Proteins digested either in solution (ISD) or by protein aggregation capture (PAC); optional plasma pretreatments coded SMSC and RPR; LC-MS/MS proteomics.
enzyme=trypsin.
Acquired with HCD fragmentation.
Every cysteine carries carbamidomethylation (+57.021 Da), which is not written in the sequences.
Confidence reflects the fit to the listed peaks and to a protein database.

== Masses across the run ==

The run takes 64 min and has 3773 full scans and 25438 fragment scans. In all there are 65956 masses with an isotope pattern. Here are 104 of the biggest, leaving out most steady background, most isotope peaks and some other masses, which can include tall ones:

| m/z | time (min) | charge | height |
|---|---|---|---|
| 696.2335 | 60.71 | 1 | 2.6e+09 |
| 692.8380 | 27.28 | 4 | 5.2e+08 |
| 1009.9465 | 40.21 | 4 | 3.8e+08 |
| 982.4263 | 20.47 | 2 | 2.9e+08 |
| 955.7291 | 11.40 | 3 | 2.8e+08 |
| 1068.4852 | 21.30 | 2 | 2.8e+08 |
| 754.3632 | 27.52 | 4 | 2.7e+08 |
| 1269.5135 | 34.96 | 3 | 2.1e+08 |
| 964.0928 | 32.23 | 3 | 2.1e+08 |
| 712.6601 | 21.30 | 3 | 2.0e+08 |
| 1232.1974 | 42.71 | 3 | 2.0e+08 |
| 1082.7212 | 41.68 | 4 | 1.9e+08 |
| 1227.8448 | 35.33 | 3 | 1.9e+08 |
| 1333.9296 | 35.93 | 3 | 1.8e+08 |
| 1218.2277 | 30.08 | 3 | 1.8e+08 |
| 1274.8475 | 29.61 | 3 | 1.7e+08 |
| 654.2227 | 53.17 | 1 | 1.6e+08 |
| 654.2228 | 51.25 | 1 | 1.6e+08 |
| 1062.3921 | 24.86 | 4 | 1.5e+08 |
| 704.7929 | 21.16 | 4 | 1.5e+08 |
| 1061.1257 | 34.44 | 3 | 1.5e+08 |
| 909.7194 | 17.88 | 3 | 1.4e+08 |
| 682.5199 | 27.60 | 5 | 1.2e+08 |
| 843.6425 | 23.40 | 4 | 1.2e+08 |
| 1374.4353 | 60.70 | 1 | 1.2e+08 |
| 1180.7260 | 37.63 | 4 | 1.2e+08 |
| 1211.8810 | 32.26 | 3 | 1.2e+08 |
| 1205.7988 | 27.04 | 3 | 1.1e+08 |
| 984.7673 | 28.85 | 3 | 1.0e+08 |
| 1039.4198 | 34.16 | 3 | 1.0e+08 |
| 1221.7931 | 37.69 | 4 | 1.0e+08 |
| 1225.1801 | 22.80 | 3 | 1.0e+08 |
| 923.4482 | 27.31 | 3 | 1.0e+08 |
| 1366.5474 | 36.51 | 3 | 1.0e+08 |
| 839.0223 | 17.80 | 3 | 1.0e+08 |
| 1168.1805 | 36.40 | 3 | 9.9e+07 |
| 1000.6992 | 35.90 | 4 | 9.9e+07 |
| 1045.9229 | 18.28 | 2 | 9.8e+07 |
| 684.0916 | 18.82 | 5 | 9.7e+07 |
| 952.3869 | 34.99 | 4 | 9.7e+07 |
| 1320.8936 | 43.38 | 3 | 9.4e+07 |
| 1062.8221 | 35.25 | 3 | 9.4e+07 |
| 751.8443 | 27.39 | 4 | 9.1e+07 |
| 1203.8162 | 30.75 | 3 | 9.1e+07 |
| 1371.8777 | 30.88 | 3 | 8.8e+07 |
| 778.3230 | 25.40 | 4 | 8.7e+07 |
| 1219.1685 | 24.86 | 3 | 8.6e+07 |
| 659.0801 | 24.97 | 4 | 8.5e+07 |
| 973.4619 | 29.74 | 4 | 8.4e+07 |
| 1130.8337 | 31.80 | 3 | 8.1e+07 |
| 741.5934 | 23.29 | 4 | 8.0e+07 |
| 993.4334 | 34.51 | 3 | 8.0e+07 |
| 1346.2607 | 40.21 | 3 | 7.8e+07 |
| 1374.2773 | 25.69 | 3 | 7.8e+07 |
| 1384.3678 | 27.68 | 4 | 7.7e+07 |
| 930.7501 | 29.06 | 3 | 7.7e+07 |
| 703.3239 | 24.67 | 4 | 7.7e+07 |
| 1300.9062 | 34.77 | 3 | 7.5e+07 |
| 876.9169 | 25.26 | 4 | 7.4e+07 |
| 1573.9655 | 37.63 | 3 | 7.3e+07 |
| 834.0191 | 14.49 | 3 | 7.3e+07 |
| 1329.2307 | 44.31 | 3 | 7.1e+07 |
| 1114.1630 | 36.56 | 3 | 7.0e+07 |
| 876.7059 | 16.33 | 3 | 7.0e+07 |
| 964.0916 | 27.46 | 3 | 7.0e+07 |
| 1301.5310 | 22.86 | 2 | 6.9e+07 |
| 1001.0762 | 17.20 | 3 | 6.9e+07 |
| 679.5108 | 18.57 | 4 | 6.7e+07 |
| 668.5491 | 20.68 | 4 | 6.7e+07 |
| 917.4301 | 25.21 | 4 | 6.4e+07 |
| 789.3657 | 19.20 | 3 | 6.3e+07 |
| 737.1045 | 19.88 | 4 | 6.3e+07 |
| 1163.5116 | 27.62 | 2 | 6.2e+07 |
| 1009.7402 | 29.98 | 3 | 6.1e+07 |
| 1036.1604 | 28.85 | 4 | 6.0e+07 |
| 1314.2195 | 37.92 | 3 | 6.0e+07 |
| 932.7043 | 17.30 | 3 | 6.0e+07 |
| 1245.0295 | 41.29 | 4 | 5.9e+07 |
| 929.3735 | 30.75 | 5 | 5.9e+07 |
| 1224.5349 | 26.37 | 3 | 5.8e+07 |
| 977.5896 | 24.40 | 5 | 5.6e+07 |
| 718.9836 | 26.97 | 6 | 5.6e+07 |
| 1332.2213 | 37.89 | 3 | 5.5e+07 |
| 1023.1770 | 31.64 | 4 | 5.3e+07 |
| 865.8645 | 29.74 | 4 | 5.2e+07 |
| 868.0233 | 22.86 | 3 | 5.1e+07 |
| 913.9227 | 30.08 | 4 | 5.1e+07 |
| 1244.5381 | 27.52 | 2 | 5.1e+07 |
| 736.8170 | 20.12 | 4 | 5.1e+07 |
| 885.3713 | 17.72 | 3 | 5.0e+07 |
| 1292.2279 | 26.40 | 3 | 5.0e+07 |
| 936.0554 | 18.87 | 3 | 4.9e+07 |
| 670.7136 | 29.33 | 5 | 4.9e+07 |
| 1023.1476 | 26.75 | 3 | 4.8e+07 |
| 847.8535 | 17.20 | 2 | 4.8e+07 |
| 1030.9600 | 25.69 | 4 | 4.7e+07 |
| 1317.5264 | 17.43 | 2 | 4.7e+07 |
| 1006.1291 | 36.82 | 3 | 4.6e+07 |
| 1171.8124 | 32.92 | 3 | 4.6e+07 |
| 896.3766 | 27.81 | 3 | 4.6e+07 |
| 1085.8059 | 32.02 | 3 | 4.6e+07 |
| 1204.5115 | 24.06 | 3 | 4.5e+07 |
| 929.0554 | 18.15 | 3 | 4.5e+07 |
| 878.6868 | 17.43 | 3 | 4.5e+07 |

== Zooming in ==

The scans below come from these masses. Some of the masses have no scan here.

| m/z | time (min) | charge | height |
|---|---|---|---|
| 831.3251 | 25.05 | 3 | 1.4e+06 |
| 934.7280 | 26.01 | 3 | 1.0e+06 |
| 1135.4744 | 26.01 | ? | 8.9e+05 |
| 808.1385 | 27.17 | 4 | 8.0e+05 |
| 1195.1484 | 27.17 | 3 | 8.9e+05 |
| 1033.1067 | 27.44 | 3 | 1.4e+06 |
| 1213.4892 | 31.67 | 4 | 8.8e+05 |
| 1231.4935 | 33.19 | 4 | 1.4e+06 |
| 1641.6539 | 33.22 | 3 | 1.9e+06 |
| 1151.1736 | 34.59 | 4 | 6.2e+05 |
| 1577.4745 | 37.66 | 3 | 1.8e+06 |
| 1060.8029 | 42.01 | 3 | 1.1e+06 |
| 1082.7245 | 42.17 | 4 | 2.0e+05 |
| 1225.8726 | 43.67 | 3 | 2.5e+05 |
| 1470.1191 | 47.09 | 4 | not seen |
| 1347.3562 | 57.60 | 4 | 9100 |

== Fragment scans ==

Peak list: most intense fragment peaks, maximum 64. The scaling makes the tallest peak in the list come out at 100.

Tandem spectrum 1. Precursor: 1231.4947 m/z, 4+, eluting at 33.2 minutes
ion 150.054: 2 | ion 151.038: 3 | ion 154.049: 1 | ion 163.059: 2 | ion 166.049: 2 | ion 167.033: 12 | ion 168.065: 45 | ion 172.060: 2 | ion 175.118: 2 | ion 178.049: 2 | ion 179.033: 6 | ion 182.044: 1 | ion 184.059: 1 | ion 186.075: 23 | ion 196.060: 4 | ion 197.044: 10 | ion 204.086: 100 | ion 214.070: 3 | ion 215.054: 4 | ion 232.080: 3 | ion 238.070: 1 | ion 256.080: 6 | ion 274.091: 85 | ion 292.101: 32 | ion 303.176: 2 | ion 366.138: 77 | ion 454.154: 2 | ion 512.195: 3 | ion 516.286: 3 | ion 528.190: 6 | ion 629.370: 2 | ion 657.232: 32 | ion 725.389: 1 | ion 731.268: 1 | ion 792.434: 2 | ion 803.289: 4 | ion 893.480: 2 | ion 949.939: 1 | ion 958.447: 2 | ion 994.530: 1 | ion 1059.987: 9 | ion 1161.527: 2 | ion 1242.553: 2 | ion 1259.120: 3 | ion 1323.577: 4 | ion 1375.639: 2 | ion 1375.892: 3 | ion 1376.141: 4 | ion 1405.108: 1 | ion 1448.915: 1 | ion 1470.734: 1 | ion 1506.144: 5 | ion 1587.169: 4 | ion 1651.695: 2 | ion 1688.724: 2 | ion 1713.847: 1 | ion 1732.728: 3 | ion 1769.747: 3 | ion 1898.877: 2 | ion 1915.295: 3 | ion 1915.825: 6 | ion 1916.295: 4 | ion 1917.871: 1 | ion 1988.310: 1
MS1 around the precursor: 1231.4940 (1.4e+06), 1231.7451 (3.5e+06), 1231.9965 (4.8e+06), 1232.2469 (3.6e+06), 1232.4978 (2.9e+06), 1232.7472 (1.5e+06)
Best match: QDQCIYN(HexNAc5Hex6Fuc1NeuAc3)TTYLNVQR, 90%
Interpreted peaks: ox HexNAc-2H2O = 168.07; y1 = 175.12; ox HexNAc-H2O = 186.08; ox HexNAc = 204.09; ox NeuAc-H2O = 274.09; ox NeuAc = 292.10; y2 = 303.18; ox HexHexNAc = 366.14; ox HexHexNAcFuc = 512.20; y4 = 516.29; ox Hex2HexNAc = 528.19; y5 = 629.37; ox HexHexNAcNeuAc = 657.23; y6 = 792.43; y7 = 893.48; Y0++ = 958.45; y8 = 994.53; Y1++ = 1059.99; Y2++ = 1161.53; Y3++ = 1242.55; Y4++ = 1323.58

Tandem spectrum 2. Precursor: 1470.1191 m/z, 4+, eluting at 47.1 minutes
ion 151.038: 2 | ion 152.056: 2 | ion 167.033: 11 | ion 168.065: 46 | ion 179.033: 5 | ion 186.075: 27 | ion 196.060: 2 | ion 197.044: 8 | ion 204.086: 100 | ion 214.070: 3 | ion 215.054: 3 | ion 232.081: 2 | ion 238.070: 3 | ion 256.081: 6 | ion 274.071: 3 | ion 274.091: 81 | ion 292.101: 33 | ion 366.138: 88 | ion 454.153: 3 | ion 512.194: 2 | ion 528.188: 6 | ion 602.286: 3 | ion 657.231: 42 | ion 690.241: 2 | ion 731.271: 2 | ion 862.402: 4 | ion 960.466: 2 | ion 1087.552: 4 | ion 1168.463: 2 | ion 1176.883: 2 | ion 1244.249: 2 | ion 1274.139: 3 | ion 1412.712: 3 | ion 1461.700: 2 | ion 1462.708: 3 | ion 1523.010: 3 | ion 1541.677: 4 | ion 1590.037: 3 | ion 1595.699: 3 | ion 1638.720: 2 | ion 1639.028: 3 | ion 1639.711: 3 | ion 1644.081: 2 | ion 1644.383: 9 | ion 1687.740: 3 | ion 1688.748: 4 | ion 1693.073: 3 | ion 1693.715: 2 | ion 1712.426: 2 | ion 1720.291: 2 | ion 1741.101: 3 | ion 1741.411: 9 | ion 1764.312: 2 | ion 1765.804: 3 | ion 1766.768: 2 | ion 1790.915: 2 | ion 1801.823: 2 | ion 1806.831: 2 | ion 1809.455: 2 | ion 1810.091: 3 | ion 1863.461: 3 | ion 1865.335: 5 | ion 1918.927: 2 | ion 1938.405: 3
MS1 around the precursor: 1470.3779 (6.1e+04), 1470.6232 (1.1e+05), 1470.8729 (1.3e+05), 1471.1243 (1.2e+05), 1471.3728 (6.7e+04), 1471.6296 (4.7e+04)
Best match: unassigned

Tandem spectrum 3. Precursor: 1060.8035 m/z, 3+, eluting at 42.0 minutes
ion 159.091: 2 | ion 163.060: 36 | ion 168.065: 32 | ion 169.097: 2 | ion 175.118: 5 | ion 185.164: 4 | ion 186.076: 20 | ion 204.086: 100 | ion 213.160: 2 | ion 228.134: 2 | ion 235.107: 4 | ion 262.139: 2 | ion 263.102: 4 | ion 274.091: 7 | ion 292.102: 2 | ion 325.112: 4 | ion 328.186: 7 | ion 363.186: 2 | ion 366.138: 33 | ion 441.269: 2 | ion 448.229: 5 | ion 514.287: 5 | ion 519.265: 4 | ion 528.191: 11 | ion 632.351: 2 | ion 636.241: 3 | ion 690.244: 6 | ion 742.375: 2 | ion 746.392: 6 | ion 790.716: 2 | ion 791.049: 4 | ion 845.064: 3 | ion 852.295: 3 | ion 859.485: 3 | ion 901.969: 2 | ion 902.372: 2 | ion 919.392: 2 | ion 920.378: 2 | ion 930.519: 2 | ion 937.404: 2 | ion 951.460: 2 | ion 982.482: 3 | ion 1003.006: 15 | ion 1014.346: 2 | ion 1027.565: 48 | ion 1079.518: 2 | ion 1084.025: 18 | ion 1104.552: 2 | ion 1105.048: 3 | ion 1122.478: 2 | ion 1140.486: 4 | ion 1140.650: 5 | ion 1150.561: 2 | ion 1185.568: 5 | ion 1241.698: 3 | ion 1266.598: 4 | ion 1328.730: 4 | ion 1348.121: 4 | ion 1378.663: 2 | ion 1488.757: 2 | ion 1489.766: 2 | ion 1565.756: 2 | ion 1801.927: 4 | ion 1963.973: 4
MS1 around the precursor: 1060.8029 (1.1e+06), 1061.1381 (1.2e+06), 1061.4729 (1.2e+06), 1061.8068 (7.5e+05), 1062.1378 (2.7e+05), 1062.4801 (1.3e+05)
Best match: DFVNCSTLPALNLASWR plus an N-glycan near 1216 Da; its composition is open, 90%
Interpreted peaks: immonium W = 159.09; ox HexNAc-2H2O = 168.07; int. PA = 169.10; y1 = 175.12; ox HexNAc-H2O = 186.08; ox HexNAc = 204.09; int. LN = 228.13; a2 = 235.11; b2 = 263.10; ox HexHexNAc = 366.14; y3 = 448.23; y9++ = 514.29; y4 = 519.27; ox Hex2HexNAc = 528.19; y5 = 632.35; b5 = 636.24; y6 = 746.39; Y2+++ = 790.72; Y2+++ isotope = 791.05; b8-H2O = 919.39; b8-NH3 = 920.38; y8 = 930.52; b8 = 937.40; Y0++ = 982.48; y9 = 1027.57; Y1++ = 1084.03; y10 = 1140.65; Y2++ = 1185.57; y11 = 1241.70; Y3++ = 1266.60; y12 = 1328.73; y13 = 1488.76; y13 isotope = 1489.77; Y0 = 1963.97

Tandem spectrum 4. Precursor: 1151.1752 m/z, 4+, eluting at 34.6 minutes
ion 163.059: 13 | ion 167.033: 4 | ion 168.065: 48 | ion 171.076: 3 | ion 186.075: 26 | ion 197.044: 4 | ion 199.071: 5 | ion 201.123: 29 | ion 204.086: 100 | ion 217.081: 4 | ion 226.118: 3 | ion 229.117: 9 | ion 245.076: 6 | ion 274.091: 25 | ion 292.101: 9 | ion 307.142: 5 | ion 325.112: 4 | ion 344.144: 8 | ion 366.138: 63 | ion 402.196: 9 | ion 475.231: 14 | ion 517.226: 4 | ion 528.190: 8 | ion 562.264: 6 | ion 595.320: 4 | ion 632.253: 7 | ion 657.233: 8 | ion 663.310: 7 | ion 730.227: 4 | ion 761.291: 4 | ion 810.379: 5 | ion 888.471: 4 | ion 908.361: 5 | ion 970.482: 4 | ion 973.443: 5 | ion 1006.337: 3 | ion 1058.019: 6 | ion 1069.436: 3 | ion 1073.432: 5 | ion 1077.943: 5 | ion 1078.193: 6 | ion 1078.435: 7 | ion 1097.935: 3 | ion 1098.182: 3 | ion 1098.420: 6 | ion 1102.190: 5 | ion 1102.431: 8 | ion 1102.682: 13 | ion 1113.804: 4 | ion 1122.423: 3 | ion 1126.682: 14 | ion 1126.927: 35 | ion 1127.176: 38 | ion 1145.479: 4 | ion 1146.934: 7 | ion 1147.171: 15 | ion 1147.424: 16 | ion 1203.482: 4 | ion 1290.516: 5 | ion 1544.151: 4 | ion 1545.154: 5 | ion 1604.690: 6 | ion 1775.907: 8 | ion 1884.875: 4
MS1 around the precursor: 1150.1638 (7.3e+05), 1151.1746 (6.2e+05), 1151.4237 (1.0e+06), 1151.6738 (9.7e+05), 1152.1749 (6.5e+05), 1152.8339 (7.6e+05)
Best match: DLDEEGS(ph)EKELHENVLDKELEENDS(ph)ENS(ph)EFEDDGS(ph)EK, 40%
Interpreted peaks: a2 = 201.12; b2 = 229.12; b3 = 344.14; y4-H3PO4 = 402.20; y5-H3PO4 = 517.23; y6-H3PO4 = 632.25; y6 = 730.23; y7-H3PO4 = 761.29; y8-H3PO4 = 908.36; y8 = 1006.34; precursor-H3PO4++++ = 1126.68; precursor-H3PO4++++ isotope = 1126.93; precursor-H3PO4++++ 2nd isotope = 1127.18; b19++ = 1145.48

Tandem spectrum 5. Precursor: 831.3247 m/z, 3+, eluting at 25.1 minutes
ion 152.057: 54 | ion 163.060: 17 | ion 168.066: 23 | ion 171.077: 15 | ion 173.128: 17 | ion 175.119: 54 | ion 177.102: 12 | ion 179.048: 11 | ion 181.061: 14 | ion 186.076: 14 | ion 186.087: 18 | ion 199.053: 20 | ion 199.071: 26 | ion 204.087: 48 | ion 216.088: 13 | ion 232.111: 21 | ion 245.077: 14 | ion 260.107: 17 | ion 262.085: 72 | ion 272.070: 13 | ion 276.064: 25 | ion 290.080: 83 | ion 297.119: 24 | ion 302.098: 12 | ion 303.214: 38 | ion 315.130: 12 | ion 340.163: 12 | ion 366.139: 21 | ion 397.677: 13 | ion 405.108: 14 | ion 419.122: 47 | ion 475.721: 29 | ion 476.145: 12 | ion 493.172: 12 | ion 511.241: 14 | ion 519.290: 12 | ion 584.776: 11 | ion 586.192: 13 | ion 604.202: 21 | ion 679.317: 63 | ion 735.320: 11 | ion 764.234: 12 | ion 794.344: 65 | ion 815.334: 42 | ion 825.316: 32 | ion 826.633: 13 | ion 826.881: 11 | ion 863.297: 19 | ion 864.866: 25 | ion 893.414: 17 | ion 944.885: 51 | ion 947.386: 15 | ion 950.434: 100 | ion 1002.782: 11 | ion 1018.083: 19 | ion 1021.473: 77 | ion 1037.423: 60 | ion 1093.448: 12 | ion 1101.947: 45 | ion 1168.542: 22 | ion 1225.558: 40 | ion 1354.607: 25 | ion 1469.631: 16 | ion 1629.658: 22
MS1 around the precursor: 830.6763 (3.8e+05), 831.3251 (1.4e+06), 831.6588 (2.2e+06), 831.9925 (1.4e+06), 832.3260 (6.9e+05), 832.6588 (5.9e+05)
Best match: CEEGQCVCDEGFAGVDCSEKR, 99%
Interpreted peaks: y1 = 175.12; int. GQ = 186.09; int. CV-CO = 232.11; int. DE = 245.08; int. CV = 260.11; a2 = 262.09; b2-H2O = 272.07; int. CD = 276.06; b2 = 290.08; int. EGQ-H2O = 297.12; int. DEG = 302.10; y2 = 303.21; int. EGQ = 315.13; y5++ = 340.16; y6++ = 397.68; int. CDE = 405.11; b3 = 419.12; y8++ = 475.72; b4 = 476.15; y9++ = 511.24; y4 = 519.29; y10++ = 584.78; b5-H2O = 586.19; b5 = 604.20; y5 = 679.32; y13++ = 735.32; b6 = 764.23; y6 = 794.34; y14++ = 815.33; precursor-H2O+++ = 825.32; b7 = 863.30; y15++ = 864.87; y7 = 893.41; y16++ = 944.89; y8 = 950.43; y9 = 1021.47; y18++ = 1037.42; y19++ = 1101.95; y10 = 1168.54; y11 = 1225.56; y12 = 1354.61; y13 = 1469.63; y14 = 1629.66

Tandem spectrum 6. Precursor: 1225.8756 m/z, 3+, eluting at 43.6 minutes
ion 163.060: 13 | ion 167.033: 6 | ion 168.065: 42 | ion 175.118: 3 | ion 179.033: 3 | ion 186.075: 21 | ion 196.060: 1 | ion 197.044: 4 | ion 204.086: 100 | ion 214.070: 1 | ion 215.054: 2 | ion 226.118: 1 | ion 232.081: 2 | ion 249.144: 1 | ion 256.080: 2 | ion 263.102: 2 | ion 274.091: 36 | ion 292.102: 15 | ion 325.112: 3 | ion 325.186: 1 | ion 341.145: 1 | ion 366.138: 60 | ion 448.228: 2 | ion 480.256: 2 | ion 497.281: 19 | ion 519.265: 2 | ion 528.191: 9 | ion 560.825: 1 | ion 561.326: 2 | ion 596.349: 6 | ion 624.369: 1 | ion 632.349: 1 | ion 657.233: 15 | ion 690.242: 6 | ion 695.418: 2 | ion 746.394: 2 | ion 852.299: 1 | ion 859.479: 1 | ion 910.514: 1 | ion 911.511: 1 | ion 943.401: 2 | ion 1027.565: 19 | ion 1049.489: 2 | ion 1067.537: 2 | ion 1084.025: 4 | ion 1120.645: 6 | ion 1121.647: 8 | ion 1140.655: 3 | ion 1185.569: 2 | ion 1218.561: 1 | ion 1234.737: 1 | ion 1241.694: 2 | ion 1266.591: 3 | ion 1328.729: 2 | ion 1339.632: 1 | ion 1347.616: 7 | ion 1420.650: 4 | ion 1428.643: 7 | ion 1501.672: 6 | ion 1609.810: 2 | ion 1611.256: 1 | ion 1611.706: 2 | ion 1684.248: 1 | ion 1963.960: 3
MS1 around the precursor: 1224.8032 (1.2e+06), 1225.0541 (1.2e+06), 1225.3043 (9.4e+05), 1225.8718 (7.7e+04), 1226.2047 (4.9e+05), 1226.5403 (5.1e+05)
Best match: DFVNCSTLPALNLASWR with an N-glycan of about 1712 Da, composition not settled, 90%
Interpreted peaks: ox HexNAc-2H2O = 168.07; y1 = 175.12; ox HexNAc-H2O = 186.08; ox HexNAc = 204.09; b2 = 263.10; ox HexHexNAc = 366.14; y3 = 448.23; y4 = 519.27; ox Hex2HexNAc = 528.19; y5 = 632.35; y6 = 746.39; y7 = 859.48; y9 = 1027.57; Y1++ = 1084.03; y10 = 1140.66; Y2++ = 1185.57; y11 = 1241.69; Y3++ = 1266.59; y12 = 1328.73; Y4++ = 1347.62; Y5++ = 1428.64; Y0 = 1963.96

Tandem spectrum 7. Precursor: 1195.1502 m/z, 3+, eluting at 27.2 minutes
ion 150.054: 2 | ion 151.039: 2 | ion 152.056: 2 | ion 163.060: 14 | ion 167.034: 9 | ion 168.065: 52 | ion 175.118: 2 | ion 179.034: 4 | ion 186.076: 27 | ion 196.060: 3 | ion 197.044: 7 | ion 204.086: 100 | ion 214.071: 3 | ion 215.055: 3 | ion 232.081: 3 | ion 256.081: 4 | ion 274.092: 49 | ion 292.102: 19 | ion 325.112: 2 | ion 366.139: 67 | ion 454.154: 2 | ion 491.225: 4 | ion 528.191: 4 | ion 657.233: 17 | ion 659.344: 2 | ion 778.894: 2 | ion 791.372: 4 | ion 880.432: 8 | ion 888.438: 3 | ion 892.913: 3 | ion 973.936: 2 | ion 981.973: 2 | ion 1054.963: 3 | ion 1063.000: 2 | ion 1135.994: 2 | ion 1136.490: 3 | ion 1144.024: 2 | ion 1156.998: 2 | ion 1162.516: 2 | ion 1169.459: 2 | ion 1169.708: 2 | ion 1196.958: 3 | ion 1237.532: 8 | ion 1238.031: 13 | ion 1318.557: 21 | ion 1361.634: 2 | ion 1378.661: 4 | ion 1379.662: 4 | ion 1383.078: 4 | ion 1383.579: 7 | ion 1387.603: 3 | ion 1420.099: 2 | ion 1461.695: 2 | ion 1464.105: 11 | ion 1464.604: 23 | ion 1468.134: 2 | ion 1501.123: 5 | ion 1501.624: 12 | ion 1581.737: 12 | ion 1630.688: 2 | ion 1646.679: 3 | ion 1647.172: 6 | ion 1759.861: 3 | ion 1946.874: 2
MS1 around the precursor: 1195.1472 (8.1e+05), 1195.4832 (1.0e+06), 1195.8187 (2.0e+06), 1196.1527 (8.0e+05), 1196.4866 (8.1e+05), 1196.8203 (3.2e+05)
Best match: none found

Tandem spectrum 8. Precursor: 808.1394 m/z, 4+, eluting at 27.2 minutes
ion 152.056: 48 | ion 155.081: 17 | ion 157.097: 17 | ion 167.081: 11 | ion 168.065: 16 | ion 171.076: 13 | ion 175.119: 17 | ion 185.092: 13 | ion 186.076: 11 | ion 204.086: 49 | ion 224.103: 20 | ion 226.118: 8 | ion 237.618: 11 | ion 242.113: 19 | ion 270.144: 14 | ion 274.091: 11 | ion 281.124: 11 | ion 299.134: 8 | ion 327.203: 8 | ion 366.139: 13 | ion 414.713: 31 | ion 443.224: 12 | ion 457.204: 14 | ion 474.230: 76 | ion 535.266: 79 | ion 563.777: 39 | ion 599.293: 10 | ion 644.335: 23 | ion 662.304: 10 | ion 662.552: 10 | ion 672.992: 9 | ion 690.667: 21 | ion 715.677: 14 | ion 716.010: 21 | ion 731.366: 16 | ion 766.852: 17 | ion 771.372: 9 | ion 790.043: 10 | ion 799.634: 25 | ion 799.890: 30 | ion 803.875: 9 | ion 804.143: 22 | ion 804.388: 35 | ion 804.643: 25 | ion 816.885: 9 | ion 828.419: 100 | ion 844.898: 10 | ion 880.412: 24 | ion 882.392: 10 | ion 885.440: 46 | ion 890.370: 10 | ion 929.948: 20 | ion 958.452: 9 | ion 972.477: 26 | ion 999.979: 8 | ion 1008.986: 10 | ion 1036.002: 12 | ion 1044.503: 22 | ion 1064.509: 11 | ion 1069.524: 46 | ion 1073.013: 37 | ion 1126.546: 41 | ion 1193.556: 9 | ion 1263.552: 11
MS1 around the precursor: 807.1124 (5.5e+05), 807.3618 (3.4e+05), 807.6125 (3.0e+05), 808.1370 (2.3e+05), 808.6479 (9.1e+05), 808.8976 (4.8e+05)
Best match: GPSGPP(ox)GPDGNKGEP(ox)GVVGAVGTAGP(ox)SGPSGLP(ox)GER, 55%
Interpreted peaks: b2 = 155.08; int. GV = 157.10; int. PS-H2O = 167.08; int. P(ox)G = 171.08; y1 = 175.12; int. PS = 185.09; b3-H2O = 224.10; y4++ = 237.62; b3 = 242.11; int. P(ox)GV = 270.14; b4-H2O = 281.12; b4 = 299.13; int. VVGA = 327.20; y8++ = 414.71; y9++ = 443.22; y4-NH3 = 457.20; y4 = 474.23; y6 = 644.34; y7 = 731.37; b17++ = 766.85; y17++ = 771.37; y18++ = 799.89; precursor-NH3++++ = 803.88; y8 = 828.42; b19++ = 844.90; b20++ = 880.41; y9 = 885.44; b21++ = 929.95; b22++ = 958.45; y10 = 972.48; b23-H2O++ = 999.98; b23++ = 1008.99; b24++ = 1044.50; b25++ = 1073.01; b14 = 1263.55

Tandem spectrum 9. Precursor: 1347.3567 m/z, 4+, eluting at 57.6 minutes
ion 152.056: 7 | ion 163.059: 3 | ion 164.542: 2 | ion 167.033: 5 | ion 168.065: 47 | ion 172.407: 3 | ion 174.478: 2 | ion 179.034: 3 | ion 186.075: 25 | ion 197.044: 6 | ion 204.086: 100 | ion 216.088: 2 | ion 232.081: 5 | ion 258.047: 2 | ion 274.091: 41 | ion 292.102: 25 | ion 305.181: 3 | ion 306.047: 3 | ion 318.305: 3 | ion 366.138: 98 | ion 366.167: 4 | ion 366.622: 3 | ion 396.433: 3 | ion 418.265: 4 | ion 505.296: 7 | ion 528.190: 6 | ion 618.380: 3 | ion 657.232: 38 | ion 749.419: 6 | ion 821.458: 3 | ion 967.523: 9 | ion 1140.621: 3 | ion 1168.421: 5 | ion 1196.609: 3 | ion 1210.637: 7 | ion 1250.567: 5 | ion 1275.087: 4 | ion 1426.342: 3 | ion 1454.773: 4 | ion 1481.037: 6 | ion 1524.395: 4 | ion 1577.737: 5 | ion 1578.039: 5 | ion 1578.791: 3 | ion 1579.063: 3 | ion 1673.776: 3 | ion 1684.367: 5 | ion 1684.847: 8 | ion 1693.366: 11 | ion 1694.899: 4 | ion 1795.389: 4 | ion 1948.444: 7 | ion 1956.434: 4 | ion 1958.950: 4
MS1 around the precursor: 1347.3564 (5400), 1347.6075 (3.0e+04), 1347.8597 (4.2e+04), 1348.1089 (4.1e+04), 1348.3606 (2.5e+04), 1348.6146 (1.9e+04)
Best match: QLAHQSN(HexNAc4Hex5NeuAc2)STNIFFSPVSIATAFAMLSLGTK, 90%
Interpreted peaks: ox HexNAc-2H2O = 168.07; ox HexNAc-H2O = 186.08; ox HexNAc = 204.09; ox NeuAc-H2O = 274.09; ox NeuAc = 292.10; y3 = 305.18; ox HexHexNAc = 366.14; y4 = 418.27; y5 = 505.30; ox Hex2HexNAc = 528.19; y6 = 618.38; ox HexHexNAcNeuAc = 657.23; y7 = 749.42; y9 = 967.52; Y2+++ = 1196.61; y12 = 1210.64; Y4++ = 1956.43

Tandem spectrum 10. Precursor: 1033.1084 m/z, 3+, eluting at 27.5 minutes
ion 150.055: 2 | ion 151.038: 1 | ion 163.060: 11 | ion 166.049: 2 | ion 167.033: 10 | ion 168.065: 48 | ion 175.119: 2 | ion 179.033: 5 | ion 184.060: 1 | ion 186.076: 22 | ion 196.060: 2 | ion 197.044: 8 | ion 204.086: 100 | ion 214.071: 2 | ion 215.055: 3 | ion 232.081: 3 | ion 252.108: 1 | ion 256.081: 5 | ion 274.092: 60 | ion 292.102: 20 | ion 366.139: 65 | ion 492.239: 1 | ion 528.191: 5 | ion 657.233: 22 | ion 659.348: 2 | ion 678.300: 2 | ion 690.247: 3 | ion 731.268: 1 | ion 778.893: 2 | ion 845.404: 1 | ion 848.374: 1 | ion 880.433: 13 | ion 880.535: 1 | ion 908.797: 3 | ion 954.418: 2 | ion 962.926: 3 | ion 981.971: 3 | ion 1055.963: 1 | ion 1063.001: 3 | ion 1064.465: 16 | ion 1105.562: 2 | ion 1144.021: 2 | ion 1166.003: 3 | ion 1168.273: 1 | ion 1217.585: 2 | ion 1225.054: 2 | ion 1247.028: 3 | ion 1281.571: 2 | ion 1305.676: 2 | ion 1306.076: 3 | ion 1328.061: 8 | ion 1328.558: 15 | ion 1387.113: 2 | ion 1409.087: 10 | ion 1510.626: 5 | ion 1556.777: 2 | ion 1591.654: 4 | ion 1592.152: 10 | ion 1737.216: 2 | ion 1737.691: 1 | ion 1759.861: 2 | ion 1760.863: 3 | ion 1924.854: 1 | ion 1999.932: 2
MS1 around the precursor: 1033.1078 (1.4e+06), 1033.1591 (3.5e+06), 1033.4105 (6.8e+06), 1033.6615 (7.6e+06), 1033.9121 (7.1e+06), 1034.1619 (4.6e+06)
Best match: NHSIFLADINQER, glycosylated (about 1541 Da of glycan, composition uncertain), 90%
Interpreted peaks: ox HexNAc-2H2O = 168.07; y1 = 175.12; ox HexNAc-H2O = 186.08; ox HexNAc = 204.09; b2 = 252.11; ox HexHexNAc = 366.14; ox Hex2HexNAc = 528.19; y5 = 659.35; Y0++ = 778.89; y7 = 845.40; b8-H2O = 880.43; Y2++ = 981.97; Y3++ = 1063.00; y9 = 1105.56; Y4++ = 1144.02; Y5++ = 1225.05; y11 = 1305.68; Y0 = 1556.78; Y1 = 1759.86; Y1 isotope = 1760.86

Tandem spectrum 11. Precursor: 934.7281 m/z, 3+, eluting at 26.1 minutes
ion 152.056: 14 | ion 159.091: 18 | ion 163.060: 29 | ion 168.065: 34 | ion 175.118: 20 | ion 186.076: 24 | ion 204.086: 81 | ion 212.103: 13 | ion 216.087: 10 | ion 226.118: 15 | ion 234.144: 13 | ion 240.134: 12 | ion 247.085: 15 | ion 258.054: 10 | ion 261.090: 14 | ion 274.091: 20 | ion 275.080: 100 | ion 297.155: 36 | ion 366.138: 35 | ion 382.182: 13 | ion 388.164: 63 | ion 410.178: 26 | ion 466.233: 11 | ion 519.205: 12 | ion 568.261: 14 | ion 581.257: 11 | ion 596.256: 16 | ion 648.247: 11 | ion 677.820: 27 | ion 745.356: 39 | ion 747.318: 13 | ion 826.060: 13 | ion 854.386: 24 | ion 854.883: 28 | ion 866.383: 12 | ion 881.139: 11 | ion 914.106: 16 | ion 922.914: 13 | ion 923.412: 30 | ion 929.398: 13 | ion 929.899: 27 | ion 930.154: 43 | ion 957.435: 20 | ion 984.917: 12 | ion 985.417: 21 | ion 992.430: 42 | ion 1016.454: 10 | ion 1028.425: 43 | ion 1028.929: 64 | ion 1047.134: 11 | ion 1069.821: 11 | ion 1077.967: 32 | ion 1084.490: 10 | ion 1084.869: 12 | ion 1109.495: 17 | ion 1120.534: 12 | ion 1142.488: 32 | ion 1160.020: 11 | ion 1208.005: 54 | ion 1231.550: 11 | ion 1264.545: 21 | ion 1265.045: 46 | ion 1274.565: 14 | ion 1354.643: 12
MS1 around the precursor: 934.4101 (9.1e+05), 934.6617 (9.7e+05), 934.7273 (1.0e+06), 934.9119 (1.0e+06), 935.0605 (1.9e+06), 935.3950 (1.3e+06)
Best match: NCIMEVSCGQAESSEKPNAEDMTSK, 90%
Interpreted peaks: y2 = 234.14; a2 = 247.09; b2-NH3 = 258.05; b2 = 275.08; b3 = 388.16; y4 = 466.23; b4 = 519.21; y5 = 581.26; b5 = 648.25; b6 = 747.32; y18++ = 984.92; y18++ isotope = 985.42; y9 = 992.43; y19++ = 1028.43; y19++ isotope = 1028.93; y20++ = 1077.97; y10 = 1120.53; y21++ = 1142.49; y22++ = 1208.01; y11-H2O = 1231.55; y23++ = 1264.55; y23++ isotope = 1265.05

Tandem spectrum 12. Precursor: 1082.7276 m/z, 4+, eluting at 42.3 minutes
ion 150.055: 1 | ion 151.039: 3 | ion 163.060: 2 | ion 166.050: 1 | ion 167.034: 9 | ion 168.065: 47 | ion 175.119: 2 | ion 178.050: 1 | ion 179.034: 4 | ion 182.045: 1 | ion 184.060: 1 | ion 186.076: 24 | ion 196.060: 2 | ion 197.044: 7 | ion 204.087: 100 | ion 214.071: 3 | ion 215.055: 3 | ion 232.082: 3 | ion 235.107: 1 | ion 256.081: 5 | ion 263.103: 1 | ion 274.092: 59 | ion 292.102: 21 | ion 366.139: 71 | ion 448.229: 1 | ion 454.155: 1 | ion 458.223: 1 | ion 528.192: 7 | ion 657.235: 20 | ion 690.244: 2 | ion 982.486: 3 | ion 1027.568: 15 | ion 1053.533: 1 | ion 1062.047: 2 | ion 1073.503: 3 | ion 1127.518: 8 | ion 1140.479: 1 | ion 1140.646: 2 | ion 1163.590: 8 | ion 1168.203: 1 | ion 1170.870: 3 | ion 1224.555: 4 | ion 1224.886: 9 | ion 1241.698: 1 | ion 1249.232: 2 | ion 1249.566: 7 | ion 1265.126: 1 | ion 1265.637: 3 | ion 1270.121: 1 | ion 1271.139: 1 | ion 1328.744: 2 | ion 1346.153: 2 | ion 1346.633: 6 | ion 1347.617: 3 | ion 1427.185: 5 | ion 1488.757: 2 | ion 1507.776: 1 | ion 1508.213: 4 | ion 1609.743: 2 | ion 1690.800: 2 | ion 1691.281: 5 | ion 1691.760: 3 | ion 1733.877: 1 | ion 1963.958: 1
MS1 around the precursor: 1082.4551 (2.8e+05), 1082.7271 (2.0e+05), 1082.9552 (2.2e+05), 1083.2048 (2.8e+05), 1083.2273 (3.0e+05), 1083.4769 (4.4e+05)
Best match: DFVNCSTLPALNLASWR plus an N-glycan near 2362 Da; its composition is open, taking the precursor as the M+2 isotope peak, 90%
Interpreted peaks: ox HexNAc-2H2O = 168.07; y1 = 175.12; ox HexNAc-H2O = 186.08; ox HexNAc = 204.09; a2 = 235.11; b2 = 263.10; ox HexHexNAc = 366.14; y3 = 448.23; ox Hex2HexNAc = 528.19; Y0++ = 982.49; y9 = 1027.57; y10 = 1140.65; y11 = 1241.70; y12 = 1328.74; Y4++ = 1347.62; y13 = 1488.76; Y0 = 1963.96

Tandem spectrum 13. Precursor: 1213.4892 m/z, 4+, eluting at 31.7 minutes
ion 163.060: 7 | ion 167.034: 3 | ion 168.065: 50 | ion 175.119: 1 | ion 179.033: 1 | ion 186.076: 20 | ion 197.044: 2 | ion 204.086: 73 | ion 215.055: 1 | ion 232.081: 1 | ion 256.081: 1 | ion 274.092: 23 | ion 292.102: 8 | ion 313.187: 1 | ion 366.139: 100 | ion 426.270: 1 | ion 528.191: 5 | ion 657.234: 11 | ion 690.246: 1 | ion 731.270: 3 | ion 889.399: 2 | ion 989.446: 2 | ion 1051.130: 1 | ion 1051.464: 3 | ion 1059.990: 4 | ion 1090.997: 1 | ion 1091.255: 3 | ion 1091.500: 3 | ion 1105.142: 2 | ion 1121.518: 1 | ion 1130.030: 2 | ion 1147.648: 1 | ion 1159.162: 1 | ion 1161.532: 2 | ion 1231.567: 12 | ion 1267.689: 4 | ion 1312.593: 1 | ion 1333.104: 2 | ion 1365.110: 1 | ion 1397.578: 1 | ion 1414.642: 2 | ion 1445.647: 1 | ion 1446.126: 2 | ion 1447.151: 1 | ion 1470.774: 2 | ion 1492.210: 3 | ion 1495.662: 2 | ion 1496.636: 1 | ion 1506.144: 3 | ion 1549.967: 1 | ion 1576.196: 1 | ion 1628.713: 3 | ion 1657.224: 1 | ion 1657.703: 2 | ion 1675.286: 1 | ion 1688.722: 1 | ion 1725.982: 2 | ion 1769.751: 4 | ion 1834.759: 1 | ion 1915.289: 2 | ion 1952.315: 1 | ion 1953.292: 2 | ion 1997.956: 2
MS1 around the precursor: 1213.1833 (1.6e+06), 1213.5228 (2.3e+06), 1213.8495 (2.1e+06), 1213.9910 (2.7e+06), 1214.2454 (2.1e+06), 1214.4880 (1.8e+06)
Best match: unassigned

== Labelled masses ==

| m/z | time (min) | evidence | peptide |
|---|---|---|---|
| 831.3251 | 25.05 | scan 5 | CEEGQCVCDEGFAGVDCSEKR |
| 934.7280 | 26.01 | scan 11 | NCIMEVSCGQAESSEKPNAEDMTSK |
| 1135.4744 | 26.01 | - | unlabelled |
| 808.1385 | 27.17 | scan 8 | GPSGPP(ox)GPDGNKGEP(ox)GVVGAVGTAGP(ox)SGPSGLP(ox)GER (uncertain) |
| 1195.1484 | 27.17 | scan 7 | unlabelled |
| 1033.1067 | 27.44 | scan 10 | NHSIFLADINQER plus an N-glycan near 1541 Da; its composition is open |
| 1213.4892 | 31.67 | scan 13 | unlabelled |
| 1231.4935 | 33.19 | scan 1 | QDQCIYN(HexNAc5Hex6Fuc1NeuAc3)TTYLNVQR |
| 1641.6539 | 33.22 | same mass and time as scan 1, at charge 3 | QDQCIYN(HexNAc5Hex6Fuc1NeuAc3)TTYLNVQR |
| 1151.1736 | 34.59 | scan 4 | DLDEEGS(ph)EKELHENVLDKELEENDS(ph)ENS(ph)EFEDDGS(ph)EK (only a guess) |
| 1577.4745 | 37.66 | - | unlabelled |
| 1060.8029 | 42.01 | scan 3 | DFVNCSTLPALNLASWR plus an N-glycan near 1216 Da; its composition is open |
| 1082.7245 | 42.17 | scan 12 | DFVNCSTLPALNLASWR plus an N-glycan near 2362 Da; its composition is open, taking the precursor as the M+2 isotope peak |
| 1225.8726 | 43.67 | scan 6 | DFVNCSTLPALNLASWR, glycosylated (about 1712 Da of glycan, composition uncertain) |
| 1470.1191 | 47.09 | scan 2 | unlabelled |
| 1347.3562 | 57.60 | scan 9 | QLAHQSN(HexNAc4Hex5NeuAc2)STNIFFSPVSIATAFAMLSLGTK |